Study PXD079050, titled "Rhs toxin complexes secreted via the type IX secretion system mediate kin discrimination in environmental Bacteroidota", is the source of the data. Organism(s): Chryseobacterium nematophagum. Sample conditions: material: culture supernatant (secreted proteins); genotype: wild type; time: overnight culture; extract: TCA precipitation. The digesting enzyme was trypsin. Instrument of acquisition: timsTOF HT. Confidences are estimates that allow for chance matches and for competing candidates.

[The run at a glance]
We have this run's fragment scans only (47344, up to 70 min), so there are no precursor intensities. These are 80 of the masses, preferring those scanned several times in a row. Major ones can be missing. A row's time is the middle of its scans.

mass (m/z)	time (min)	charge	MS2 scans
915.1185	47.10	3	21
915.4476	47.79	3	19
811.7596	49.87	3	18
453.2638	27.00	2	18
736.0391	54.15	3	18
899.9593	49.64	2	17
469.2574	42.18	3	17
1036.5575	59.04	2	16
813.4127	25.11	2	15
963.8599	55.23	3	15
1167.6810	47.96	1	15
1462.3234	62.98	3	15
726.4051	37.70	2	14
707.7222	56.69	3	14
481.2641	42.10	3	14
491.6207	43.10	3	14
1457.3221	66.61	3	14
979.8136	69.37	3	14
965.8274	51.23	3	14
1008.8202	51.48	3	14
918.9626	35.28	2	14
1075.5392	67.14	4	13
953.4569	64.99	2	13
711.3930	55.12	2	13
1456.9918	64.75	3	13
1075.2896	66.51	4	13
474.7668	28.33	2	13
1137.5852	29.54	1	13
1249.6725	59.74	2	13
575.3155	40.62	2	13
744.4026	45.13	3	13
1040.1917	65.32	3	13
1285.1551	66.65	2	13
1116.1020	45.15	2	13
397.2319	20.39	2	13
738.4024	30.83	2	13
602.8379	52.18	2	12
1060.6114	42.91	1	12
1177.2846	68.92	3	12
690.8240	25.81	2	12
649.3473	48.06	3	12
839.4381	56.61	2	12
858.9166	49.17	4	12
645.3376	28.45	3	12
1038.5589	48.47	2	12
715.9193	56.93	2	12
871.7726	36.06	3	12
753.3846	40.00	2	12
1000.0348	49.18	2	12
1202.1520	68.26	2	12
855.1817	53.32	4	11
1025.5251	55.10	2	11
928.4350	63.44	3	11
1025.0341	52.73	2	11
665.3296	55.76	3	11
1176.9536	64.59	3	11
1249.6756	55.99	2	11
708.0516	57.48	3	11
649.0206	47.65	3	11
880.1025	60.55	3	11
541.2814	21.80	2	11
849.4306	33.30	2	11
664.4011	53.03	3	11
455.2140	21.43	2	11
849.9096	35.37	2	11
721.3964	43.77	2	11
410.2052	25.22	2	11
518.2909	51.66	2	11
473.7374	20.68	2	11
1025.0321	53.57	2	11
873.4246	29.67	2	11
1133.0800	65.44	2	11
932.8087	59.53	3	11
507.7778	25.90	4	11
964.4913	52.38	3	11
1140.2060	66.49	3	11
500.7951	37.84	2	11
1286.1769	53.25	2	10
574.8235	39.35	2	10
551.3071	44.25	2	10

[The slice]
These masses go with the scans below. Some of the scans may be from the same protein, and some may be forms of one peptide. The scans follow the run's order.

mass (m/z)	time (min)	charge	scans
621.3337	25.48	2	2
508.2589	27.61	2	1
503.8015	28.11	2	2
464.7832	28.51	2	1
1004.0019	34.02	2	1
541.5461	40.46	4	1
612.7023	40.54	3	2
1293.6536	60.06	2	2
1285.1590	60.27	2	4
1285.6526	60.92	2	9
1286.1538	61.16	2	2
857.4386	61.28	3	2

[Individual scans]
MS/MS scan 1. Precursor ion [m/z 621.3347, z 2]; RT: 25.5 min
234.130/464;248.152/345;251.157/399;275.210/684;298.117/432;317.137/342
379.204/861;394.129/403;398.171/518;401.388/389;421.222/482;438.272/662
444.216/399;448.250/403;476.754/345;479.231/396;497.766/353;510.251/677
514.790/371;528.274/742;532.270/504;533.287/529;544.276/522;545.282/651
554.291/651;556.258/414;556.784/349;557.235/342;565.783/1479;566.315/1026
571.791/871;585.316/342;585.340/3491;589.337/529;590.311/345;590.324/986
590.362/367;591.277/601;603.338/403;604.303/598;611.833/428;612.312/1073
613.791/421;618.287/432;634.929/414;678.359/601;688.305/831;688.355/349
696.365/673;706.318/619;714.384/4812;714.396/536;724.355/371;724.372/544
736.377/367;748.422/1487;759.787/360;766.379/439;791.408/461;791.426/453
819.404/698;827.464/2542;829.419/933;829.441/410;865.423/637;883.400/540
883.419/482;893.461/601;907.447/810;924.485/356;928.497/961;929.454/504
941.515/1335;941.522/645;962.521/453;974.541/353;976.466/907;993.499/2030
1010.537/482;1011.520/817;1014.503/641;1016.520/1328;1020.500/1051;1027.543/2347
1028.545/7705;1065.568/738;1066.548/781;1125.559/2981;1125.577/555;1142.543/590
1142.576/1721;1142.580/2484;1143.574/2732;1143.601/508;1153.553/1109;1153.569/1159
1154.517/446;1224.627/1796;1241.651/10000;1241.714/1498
Ions assigned: parent at 1241.651; y8 at 1028.545; y5 at 714.384; y4 at 585.340; y9-NH3 at 1125.559; y9 13C at 1143.574; y6 at 827.464; y9 at 1142.580; y7 at 941.515; y9^2 at 571.791; y8-NH3 at 1011.520; b5 at 528.274; y2 at 275.210; y5-H2O at 696.365; y3 at 438.272; b4-NH3 at 398.171; y8-H2O at 1010.537; y7-NH3 at 924.485
Suggested sequence: VNSNIEFYKK (0.99)
Source protein: Dipeptidyl-peptidase (D1632_14850, A0A3M7L9F0)

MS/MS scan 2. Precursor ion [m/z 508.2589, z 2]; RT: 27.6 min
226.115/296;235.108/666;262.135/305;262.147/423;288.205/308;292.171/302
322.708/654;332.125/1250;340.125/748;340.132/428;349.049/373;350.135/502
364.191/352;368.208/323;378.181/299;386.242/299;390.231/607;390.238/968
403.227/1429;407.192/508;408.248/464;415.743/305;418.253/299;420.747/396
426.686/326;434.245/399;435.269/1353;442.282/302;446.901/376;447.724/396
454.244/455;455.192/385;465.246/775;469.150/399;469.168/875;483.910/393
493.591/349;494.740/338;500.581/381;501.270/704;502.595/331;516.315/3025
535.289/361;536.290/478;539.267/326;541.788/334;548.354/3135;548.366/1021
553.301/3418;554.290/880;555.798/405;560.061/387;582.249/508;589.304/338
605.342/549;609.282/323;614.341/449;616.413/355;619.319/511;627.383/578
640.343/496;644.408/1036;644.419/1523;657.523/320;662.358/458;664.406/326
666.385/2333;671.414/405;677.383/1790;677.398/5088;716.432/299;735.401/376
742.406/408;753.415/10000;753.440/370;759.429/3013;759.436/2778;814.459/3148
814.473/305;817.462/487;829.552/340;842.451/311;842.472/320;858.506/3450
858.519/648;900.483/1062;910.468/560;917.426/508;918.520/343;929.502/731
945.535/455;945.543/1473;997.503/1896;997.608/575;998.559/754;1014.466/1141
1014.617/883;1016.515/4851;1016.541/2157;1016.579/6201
Ions assigned: y6 at 753.415; y4 at 553.301; y5 at 666.385; b3-H2O at 332.125; y7 at 900.483; y3 at 390.238; a2 at 235.108; YKD internal at 407.192; b3 at 350.135; y6-H2O at 735.401; y4-H2O at 535.289; b7-NH3^2 at 426.686; y6-H2O^2 at 368.208; y2 at 262.135
Suggested sequence: DFSIYKDK (0.99)
Source protein: Dipeptidyl-peptidase (D1632_14850, A0A3M7L9F0)

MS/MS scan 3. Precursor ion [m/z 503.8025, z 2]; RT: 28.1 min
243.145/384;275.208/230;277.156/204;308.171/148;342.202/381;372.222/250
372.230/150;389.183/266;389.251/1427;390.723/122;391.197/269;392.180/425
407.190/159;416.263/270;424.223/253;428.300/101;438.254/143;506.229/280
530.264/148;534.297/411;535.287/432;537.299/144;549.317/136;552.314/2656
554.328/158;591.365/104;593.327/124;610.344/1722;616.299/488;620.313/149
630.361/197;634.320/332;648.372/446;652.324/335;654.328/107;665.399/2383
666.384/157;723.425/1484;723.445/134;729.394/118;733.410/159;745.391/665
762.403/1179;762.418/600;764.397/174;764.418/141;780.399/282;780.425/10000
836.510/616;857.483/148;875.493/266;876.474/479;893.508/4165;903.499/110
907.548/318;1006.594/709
Ions assigned: y6 at 780.425; y7 at 893.508; y4 at 552.314; y5 at 665.399; y3 at 389.251; parent at 1006.594; y6-H2O at 762.418; y5-NH3 at 648.372; y4-NH3 at 535.287; DLY internal at 392.180; NK internal at 243.145; b3 at 342.202; DLYN internal at 506.229; LYN internal at 391.197; y7-H2O at 875.493; y3-NH3 at 372.222; y2 at 275.208; LY internal at 277.156; y7-H2O^2 at 438.254
Suggested sequence: LLDLYNKK (0.99)
Source protein: Dipeptidyl-peptidase (D1632_14850, A0A3M7L9F0)

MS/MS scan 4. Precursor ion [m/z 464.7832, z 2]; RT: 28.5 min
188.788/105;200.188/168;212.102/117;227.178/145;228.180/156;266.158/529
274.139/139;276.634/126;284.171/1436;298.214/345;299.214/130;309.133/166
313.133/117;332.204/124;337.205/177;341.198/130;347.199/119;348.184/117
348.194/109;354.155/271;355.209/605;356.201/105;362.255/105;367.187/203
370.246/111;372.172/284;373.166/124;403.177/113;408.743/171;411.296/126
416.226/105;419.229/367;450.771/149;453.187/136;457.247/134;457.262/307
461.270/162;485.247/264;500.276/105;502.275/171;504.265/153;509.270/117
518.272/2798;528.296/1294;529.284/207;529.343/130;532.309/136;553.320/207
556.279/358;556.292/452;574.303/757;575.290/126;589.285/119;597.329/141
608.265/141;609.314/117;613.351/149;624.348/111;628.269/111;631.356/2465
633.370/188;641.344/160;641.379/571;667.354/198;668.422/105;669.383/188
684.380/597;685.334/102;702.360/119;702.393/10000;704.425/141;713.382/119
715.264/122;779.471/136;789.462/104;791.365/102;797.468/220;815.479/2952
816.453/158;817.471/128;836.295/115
Ions assigned: y6 at 702.393; y7 at 815.479; y4 at 518.272; y5 at 631.356; y2 at 284.171; y3 at 355.209; ALYA internal at 419.229; b3 at 298.214; LYAH internal at 485.247; b2 at 227.178; b4 at 411.296; ALY internal at 348.194
Suggested sequence: LLALYAHK (0.99)
Source protein: Dipeptidyl-peptidase (D1632_14850, A0A3M7L9F0)

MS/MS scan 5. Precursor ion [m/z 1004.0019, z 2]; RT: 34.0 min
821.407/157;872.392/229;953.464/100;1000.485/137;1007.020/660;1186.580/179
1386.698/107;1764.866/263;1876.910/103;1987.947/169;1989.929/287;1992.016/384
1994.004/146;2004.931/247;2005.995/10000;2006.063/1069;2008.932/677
Ions assigned: y15 at 1764.866; y7 at 872.392; y10 at 1186.580; b7 at 821.407; y8 at 1000.485; y12 at 1386.698
Suggested sequence: IESYQSISVKPMYYGNK (0.90)
Source protein: Dipeptidyl-peptidase (D1632_14850, A0A3M7L9F0)

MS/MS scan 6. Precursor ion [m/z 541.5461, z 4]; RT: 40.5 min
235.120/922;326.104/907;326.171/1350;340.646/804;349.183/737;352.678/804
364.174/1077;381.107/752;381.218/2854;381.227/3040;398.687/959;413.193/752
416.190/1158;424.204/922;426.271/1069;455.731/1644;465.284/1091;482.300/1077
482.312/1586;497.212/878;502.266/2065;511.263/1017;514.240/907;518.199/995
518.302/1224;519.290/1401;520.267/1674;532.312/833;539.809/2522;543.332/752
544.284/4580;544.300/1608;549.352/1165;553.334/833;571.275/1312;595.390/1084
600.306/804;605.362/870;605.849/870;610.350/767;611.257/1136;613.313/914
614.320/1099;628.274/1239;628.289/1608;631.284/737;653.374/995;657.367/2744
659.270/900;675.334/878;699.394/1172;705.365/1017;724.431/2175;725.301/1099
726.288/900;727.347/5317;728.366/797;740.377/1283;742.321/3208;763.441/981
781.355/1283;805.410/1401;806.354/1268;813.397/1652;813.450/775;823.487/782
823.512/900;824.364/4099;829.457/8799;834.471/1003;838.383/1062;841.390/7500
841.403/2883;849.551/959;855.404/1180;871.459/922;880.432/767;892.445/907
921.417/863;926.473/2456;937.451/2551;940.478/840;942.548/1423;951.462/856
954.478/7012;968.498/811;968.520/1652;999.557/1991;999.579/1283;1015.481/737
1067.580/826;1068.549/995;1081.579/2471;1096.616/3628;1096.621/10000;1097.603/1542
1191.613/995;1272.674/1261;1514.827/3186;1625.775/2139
Ions assigned: y7 at 829.457; b7 at 841.390; b8 at 954.478; b6 at 727.347; y4 at 544.284; b7-NH3 at 824.364; y10 at 1096.616; y3 at 381.227; y5 at 657.367; b8-NH3 at 937.451; y10-H2O^2 at 539.809; y9 at 999.557; a7 at 813.397; y8 at 942.548; b6^2 at 364.174; LYPH internal at 511.263; y12-NH3^2 at 653.374; b5 at 613.313; NRQ[Deamidated]N internal at 514.240; y11^2 at 605.362; PGIATL internal at 553.334; b9 at 1067.580
Suggested sequence: VNRQ[Deamidated]NNNLIPGIATLYPHK (0.35); VN[Deamidated]RQNNNLIPGIATLYPHK (0.25); VNRQN[Deamidated]NNLIPGIATLYPHK (0.25); VNRQNN[Deamidated]NLIPGIATLYPHK (0.10)
The doubt is over which residue is modified.
Source protein: T9SS C-terminal target domain-containing protein (D1632_04235, A0A3M7LEM2)

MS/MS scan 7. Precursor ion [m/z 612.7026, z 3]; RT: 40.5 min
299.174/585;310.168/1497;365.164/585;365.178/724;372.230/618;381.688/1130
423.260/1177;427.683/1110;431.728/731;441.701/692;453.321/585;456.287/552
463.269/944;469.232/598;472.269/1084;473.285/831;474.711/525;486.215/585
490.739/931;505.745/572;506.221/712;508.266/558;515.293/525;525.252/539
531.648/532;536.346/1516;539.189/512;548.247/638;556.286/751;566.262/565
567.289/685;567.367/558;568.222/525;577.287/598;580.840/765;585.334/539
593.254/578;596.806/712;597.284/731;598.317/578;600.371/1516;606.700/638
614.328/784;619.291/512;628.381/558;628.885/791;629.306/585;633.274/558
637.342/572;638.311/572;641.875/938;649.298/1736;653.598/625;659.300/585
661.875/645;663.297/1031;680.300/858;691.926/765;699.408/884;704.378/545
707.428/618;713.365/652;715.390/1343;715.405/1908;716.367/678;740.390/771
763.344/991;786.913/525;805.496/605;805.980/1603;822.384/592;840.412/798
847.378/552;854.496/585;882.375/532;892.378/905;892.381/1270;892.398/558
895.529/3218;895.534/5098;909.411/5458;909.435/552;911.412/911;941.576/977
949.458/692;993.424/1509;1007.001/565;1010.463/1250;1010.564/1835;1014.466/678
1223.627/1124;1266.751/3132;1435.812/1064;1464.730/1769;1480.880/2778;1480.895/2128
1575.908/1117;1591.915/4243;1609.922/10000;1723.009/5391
Ions assigned: y13 at 1609.922; y14 at 1723.009; y13-H2O at 1591.915; y7 at 895.529; y10 at 1266.751; y12 at 1480.880; y8 at 1010.564; y4 at 536.346; y3 at 423.260; b8 at 941.576; b11-H2O^2 at 641.875; y5 at 699.408; parent-H2O^3 at 606.700; b12^2 at 707.428
Suggested sequence: LIETLKKDPVYLLYK (0.99)
Source protein: Dipeptidyl-peptidase (D1632_14850, A0A3M7L9F0)

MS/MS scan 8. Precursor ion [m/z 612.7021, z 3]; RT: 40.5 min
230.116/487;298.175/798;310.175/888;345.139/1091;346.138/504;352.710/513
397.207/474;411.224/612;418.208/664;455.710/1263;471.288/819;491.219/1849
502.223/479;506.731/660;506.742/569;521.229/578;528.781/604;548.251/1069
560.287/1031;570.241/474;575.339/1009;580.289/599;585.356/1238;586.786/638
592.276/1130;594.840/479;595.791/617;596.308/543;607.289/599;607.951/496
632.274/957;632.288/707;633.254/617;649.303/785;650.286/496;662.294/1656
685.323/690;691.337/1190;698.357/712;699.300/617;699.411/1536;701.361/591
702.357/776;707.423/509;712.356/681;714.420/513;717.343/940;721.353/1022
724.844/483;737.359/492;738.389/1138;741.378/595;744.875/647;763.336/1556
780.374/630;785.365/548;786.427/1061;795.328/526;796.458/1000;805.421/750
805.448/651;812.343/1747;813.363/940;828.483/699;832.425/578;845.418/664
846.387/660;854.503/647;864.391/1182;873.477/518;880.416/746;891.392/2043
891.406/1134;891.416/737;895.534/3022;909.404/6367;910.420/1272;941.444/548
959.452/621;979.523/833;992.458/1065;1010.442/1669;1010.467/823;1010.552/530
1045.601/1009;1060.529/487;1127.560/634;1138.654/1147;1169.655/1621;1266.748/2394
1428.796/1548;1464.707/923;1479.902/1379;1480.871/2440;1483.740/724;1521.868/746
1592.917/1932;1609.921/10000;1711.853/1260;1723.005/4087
Same precursor as scan 7 and at about the same time. The peaks in common include scan 7's b12^2, y5, y7, y8, y10, y12, y13 and y14.
Ions assigned: y13 at 1609.921; y14 at 1723.005; y7 at 895.534; y12 at 1480.871; y10 at 1266.748; y13-NH3 at 1592.917; y5 at 699.411; y9 at 1138.654; y13-H2O^2 at 796.458; y2 at 310.175; b8^2 at 471.288; y8 at 1010.552; b12^2 at 707.423
Suggested sequence: LIETLKKDPVYLLYK (0.99)
Source protein: Dipeptidyl-peptidase (D1632_14850, A0A3M7L9F0)

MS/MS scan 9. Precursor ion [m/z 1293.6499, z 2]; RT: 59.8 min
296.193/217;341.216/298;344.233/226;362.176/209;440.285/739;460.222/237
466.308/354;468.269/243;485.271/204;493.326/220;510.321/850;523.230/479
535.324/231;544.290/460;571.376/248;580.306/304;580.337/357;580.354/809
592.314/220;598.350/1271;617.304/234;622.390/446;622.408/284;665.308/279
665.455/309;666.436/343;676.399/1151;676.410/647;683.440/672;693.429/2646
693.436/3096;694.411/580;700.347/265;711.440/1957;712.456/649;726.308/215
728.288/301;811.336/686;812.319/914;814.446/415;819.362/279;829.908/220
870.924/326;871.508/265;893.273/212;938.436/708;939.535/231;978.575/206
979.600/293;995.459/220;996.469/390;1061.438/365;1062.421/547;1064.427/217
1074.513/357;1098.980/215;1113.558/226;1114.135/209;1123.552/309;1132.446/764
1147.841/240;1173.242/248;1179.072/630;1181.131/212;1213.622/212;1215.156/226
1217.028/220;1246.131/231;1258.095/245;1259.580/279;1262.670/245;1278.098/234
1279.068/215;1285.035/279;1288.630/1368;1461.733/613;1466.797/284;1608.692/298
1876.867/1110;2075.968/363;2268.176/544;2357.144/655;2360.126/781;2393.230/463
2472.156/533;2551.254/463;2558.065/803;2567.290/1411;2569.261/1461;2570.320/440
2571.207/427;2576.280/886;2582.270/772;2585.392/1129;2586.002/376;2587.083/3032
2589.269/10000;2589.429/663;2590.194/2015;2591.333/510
Ions assigned: b7-H2O at 693.429; b7 at 711.440; b6 at 598.350; y7 at 812.319; y22 at 2360.126; b4 at 440.285; y17^2 at 938.436; a7 at 683.440; b7-NH3 at 694.411; y9 at 1062.421; y4 at 523.230; y19 at 2075.968; b6-H2O at 580.337; y21^2 at 1123.552; b3 at 341.216; y14 at 1608.692
Suggested sequence: IINVASIPGLSFQLASYSSN[Deamidated]NSM[Oxidation]R (0.60); IINVASIPGLSFQ[Deamidated]LASYSSNNSM[Oxidation]R (0.20); anything else (0.20)
The doubt is over which residue is modified.
Source protein: T9SS C-terminal target domain-containing protein (D1632_04235, A0A3M7LEM2)

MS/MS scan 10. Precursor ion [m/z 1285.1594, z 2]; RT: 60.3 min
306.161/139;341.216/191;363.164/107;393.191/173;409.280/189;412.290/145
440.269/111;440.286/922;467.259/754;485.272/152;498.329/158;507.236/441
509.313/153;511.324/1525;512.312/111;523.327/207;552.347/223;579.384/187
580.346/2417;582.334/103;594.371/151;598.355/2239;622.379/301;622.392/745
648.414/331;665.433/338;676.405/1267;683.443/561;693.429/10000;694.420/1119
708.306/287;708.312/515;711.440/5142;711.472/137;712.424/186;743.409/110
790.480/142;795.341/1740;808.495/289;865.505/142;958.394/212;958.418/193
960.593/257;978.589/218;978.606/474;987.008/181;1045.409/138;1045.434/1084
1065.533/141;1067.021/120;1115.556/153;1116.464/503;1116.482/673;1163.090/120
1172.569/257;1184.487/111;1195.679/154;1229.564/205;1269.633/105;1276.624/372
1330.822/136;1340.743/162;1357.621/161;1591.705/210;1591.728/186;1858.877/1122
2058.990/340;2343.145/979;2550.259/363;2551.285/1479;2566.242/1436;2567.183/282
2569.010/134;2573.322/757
Ions assigned: b7-H2O at 693.429; b7 at 711.440; b6-H2O at 580.346; b6 at 598.355; y7 at 795.341; b5 at 511.324; y17 at 1858.877; b7-NH3 at 694.420; y9 at 1045.434; y22 at 2343.145; b4 at 440.286; y10 at 1116.482; a7 at 683.443; y6 at 708.312; b10 at 978.606; y4 at 507.236; parent-NH3^2 at 1276.624; y19 at 2058.990; b8 at 808.495; b10-H2O at 960.593; y8 at 958.394; y11 at 1229.564; b3 at 341.216; y14 at 1591.728; y3 at 393.191; b13 at 1340.743; y12 at 1357.621; b12-NH3 at 1195.679; a4 at 412.290; b8-H2O at 790.480; b9 at 865.505; y20^2 at 1065.533; y2 at 306.161; y22-H2O^2 at 1163.090; SFQ internal at 363.164
Suggested sequence: IINVASIPGLSFQLASYSSNNSMR (0.99)
Source protein: T9SS C-terminal target domain-containing protein (D1632_04235, A0A3M7LEM2)

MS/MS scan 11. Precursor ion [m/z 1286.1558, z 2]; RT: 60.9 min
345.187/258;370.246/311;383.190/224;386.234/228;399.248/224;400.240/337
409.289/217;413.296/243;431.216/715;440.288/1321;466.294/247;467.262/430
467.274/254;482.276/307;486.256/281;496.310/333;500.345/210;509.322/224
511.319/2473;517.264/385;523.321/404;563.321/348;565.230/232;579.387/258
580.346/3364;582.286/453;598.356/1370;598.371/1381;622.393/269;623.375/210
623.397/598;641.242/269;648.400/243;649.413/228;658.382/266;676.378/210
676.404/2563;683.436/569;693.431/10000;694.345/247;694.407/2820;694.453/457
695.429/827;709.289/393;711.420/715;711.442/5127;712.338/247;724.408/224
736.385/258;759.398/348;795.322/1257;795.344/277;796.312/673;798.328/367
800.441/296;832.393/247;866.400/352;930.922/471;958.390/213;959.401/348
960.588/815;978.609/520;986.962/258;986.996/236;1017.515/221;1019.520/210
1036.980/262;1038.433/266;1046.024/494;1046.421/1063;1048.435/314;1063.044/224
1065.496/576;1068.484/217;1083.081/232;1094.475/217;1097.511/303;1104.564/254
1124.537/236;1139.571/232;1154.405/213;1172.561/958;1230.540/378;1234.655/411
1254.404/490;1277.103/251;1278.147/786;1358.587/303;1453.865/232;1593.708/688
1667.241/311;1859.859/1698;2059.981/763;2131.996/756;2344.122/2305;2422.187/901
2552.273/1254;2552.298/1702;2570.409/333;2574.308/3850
Ions assigned: b7-H2O at 693.431; b7 at 711.442; b6-H2O at 580.346; b7-NH3 at 694.407; b5 at 511.319; y22 at 2344.122; y17 at 1859.859; b6 at 598.356; b4 at 440.288; y9 at 1046.421; y22^2 at 1172.561; b10-H2O at 960.588; y19 at 2059.981; y7 at 796.312; b10 at 978.609; y6 at 709.289; y11 at 1230.540; y8 at 959.401; y12 at 1358.587; y18^2 at 986.962; b14 at 1453.865
Suggested sequence: IINVASIPGLSFQLASYSSN[Deamidated]NSMR selected as M+1 (0.90)
Source protein: T9SS C-terminal target domain-containing protein (D1632_04235, A0A3M7LEM2)

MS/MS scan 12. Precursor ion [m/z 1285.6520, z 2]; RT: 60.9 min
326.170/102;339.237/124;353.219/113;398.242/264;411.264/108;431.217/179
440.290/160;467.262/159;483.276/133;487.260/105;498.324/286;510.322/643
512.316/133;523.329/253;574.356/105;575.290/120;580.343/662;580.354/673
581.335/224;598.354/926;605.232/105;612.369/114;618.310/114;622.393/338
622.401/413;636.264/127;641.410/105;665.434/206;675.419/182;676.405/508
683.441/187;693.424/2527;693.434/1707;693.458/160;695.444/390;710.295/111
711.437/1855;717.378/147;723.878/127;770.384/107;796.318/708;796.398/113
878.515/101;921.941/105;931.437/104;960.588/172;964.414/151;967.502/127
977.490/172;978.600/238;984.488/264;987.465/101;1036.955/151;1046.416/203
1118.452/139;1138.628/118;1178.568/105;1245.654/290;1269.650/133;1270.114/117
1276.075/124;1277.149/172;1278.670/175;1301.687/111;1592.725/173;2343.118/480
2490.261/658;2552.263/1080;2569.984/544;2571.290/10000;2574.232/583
Ions assigned: b7 at 711.437; b7-H2O at 693.434; b6 at 598.354; y7 at 796.318; b6-H2O at 580.343; b10 at 978.600; b6-NH3 at 581.335; y9 at 1046.416; a7 at 683.441; y14 at 1592.725; b10-H2O at 960.588; parent-NH3^2 at 1277.149; b4 at 440.290; y5-NH3 at 605.232
Suggested sequence: IINVASIPGLSFQLASYSSNNSMR[Deamidated] (0.30); IINVASIPGLSFQLASYSSNN[Deamidated]SMR (0.25); IINVASIPGLSFQLASYSSN[Deamidated]NSMR (0.25); anything else (0.20)
The doubt is over which residue is modified.
Source protein: T9SS C-terminal target domain-containing protein (D1632_04235, A0A3M7LEM2)

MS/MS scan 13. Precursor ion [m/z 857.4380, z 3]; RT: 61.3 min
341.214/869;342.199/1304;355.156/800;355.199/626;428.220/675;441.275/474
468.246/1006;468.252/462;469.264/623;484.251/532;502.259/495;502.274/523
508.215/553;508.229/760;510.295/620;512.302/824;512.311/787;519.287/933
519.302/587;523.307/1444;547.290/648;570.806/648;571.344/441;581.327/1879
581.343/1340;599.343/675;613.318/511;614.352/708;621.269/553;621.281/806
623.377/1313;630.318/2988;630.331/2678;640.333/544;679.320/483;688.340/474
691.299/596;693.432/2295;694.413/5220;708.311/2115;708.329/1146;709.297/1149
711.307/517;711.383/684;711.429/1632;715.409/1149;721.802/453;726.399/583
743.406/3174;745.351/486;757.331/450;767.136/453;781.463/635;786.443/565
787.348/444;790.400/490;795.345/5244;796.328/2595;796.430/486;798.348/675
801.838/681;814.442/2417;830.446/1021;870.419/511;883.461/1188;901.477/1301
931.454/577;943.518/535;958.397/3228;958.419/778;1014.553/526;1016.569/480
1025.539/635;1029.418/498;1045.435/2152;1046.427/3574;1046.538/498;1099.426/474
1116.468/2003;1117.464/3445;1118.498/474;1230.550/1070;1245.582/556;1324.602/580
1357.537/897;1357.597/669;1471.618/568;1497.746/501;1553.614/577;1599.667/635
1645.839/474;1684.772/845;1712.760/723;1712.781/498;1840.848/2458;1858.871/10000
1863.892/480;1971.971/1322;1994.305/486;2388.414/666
Relative to scan 10, the neutral mass is about 0.99 Da heavier. Recurring here: that scan's y6, y7, y8, y9, y10, y12 and y17. Shifted by that mass: that scan's b3 to 342.199, b4 to 441.275, b5 to 512.311, b6 to 599.343.
Ions assigned: y17 at 1858.871; y7 at 795.345; b7-H2O at 694.413; y8 at 958.397; PGLSFQ internal at 630.331; y17-H2O at 1840.848; y9 at 1045.435; y6 at 708.311; y10 at 1116.468; b6-H2O at 581.327; y18 at 1971.971; b3 at 342.199; y5 at 621.281; b5 at 512.311; b6 at 599.343; y12 at 1357.597; SIPG internal at 355.199; y12^2 at 679.320; b4 at 441.275; y10-NH3 at 1099.426; y14-H2O^2 at 787.348; a6 at 571.344
Suggested sequence: IIN[Deamidated]VASIPGLSFQLASYSSNNSMR (0.95)
Source protein: T9SS C-terminal target domain-containing protein (D1632_04235, A0A3M7LEM2)

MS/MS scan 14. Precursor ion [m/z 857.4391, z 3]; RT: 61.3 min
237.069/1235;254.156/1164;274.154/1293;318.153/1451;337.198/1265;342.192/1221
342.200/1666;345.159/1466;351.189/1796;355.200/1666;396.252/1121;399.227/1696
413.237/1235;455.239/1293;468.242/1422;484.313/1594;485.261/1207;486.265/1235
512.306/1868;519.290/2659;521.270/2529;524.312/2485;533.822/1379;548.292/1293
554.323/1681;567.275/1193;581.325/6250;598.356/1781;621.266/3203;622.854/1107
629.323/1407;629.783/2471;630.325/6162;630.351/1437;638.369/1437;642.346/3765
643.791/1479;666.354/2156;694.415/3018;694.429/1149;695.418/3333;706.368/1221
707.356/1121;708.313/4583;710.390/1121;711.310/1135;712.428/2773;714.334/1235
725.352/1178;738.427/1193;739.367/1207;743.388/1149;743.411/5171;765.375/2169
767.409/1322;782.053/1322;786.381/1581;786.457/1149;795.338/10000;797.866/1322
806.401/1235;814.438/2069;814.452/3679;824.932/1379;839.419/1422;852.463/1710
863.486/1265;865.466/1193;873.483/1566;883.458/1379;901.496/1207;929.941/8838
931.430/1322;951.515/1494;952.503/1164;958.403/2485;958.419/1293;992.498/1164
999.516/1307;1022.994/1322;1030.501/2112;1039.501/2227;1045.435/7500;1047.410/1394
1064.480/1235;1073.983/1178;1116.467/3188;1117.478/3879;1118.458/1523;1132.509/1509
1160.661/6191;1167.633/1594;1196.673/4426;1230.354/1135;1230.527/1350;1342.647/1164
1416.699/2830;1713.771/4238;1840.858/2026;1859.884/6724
The same precursor as scan 13 and at about the same time. Shared peaks include scan 13's b3, b5, y5, y6, y7, y8, y9 and y10.
Ions assigned: y7 at 795.338; y17^2 at 929.941; y9 at 1045.435; b6-H2O at 581.325; PGLSFQ internal at 630.325; y6 at 708.313; b12-NH3 at 1196.673; y10 13C at 1117.478; y5 at 621.266; y10 at 1116.467; b7-H2O at 694.415; b7 at 712.428; y8 at 958.403; y17-H2O at 1840.858; b5 at 512.306; b3 at 342.200; a5 at 484.313
Suggested sequence: IIN[Deamidated]VASIPGLSFQLASYSSNNSMR (0.85); anything else (0.15)
Source protein: T9SS C-terminal target domain-containing protein (D1632_04235, A0A3M7LEM2)

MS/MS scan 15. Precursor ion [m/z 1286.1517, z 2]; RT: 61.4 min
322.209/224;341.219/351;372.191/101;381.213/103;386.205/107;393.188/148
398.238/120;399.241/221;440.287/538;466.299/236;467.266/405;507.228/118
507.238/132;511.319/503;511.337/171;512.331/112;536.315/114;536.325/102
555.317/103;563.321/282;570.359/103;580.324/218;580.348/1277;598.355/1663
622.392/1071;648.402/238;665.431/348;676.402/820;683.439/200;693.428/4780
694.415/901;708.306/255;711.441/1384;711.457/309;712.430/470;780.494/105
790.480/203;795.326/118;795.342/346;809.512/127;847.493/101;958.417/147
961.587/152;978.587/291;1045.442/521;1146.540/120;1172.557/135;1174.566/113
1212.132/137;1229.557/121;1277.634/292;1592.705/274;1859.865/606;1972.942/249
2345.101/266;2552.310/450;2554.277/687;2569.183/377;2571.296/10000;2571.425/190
Ions assigned: b7-H2O at 693.428; b6 at 598.355; b7 at 711.441; b6-H2O at 580.348; b7-NH3 at 694.415; y17 at 1859.865; b4 at 440.287; y9 at 1045.442; b5 at 511.319; b3 at 341.219; y7 at 795.342; b10 at 978.587; y14 at 1592.705; y6 at 708.306; y18 at 1972.942; b8-H2O at 790.480; b10-NH3 at 961.587; y3 at 393.188; y8 at 958.417; y22^2 at 1172.557; y4 at 507.238; y11 at 1229.557; INVA internal at 398.238; a6 at 570.359; NVAS internal at 372.191; b9-H2O at 847.493
Suggested sequence: IINVASIPGLSFQ[Deamidated]LASYSSNNSMR selected as M+1 (0.90)
Source protein: T9SS C-terminal target domain-containing protein (D1632_04235, A0A3M7LEM2)

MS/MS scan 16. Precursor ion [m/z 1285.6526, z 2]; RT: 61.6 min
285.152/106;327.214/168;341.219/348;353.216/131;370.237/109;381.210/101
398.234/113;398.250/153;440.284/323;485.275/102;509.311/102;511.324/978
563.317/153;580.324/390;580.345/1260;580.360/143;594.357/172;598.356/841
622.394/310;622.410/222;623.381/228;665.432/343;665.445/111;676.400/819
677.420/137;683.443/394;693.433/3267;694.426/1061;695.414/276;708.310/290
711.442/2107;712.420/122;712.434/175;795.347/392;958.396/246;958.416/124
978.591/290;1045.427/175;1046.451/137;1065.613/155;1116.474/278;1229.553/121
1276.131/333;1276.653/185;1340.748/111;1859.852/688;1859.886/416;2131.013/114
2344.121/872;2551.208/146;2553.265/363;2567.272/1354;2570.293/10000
Same neutral mass as scan 13, at another charge and at about the same time. A modification may sit on another residue here, which would move the fragments between the two sites. Shared peaks include that scan's y6, y7, y8, y9 and y10.
Ions assigned: parent at 2570.293; b7-H2O at 693.433; b7 at 711.442; b6-H2O at 580.345; b7-NH3 at 694.426; b5 at 511.324; y22 at 2344.121; b6 at 598.356; y17 at 1859.852; a7 at 683.443; y7 at 795.347; b3 at 341.219; b4 at 440.284; y6 at 708.310; b10 at 978.591; y10 at 1116.474; y8 at 958.396; parent-H2O^2 at 1276.653; y9 at 1045.427; b11 at 1065.613; y11 at 1229.553; y20 at 2131.013
Suggested sequence: IINVASIPGLSFQ[Deamidated]LASYSSNNSMR (0.95)
Source protein: T9SS C-terminal target domain-containing protein (D1632_04235, A0A3M7LEM2)

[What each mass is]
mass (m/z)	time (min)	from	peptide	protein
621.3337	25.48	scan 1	VNSNIEFYKK	Dipeptidyl-peptidase (A0A3M7L9F0)
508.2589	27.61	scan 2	DFSIYKDK	Dipeptidyl-peptidase (A0A3M7L9F0)
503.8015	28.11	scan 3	LLDLYNKK	Dipeptidyl-peptidase (A0A3M7L9F0)
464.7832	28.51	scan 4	LLALYAHK	Dipeptidyl-peptidase (A0A3M7L9F0)
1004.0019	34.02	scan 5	IESYQSISVKPMYYGNK	Dipeptidyl-peptidase (A0A3M7L9F0)
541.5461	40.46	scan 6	VNRQ[Deamidated]NNNLIPGIATLYPHK (site uncertain)	T9SS C-terminal target domain-containing protein (A0A3M7LEM2)
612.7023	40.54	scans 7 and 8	LIETLKKDPVYLLYK	Dipeptidyl-peptidase (A0A3M7L9F0)
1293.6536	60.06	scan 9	IINVASIPGLSFQLASYSSN[Deamidated]NSM[Oxidation]R (site uncertain)	T9SS C-terminal target domain-containing protein (A0A3M7LEM2)
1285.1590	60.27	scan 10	IINVASIPGLSFQLASYSSNNSMR	T9SS C-terminal target domain-containing protein (A0A3M7LEM2)
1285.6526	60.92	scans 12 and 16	IINVASIPGLSFQ[Deamidated]LASYSSNNSMR	T9SS C-terminal target domain-containing protein (A0A3M7LEM2)
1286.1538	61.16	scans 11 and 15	IINVASIPGLSFQ[Deamidated]LASYSSNNSMR selected as M+1	T9SS C-terminal target domain-containing protein (A0A3M7LEM2)
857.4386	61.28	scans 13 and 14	IIN[Deamidated]VASIPGLSFQLASYSSNNSMR	T9SS C-terminal target domain-containing protein (A0A3M7LEM2)

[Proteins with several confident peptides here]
- Scans 1, 2, 3, 4, 5, 7 and 8: 6 peptides of Dipeptidyl-peptidase (D1632_14850, A0A3M7L9F0). These scans cover residues 149-158, 162-178, 442-449, 506-520 and 613-628 of its 712 residues.
- Scans 6, 9, 10, 11, 12, 13, 14, 15 and 16: 2 peptides of T9SS C-terminal target domain-containing protein (D1632_04235, A0A3M7LEM2). These scans cover residues 88-111 and 183-201 of its 322 residues.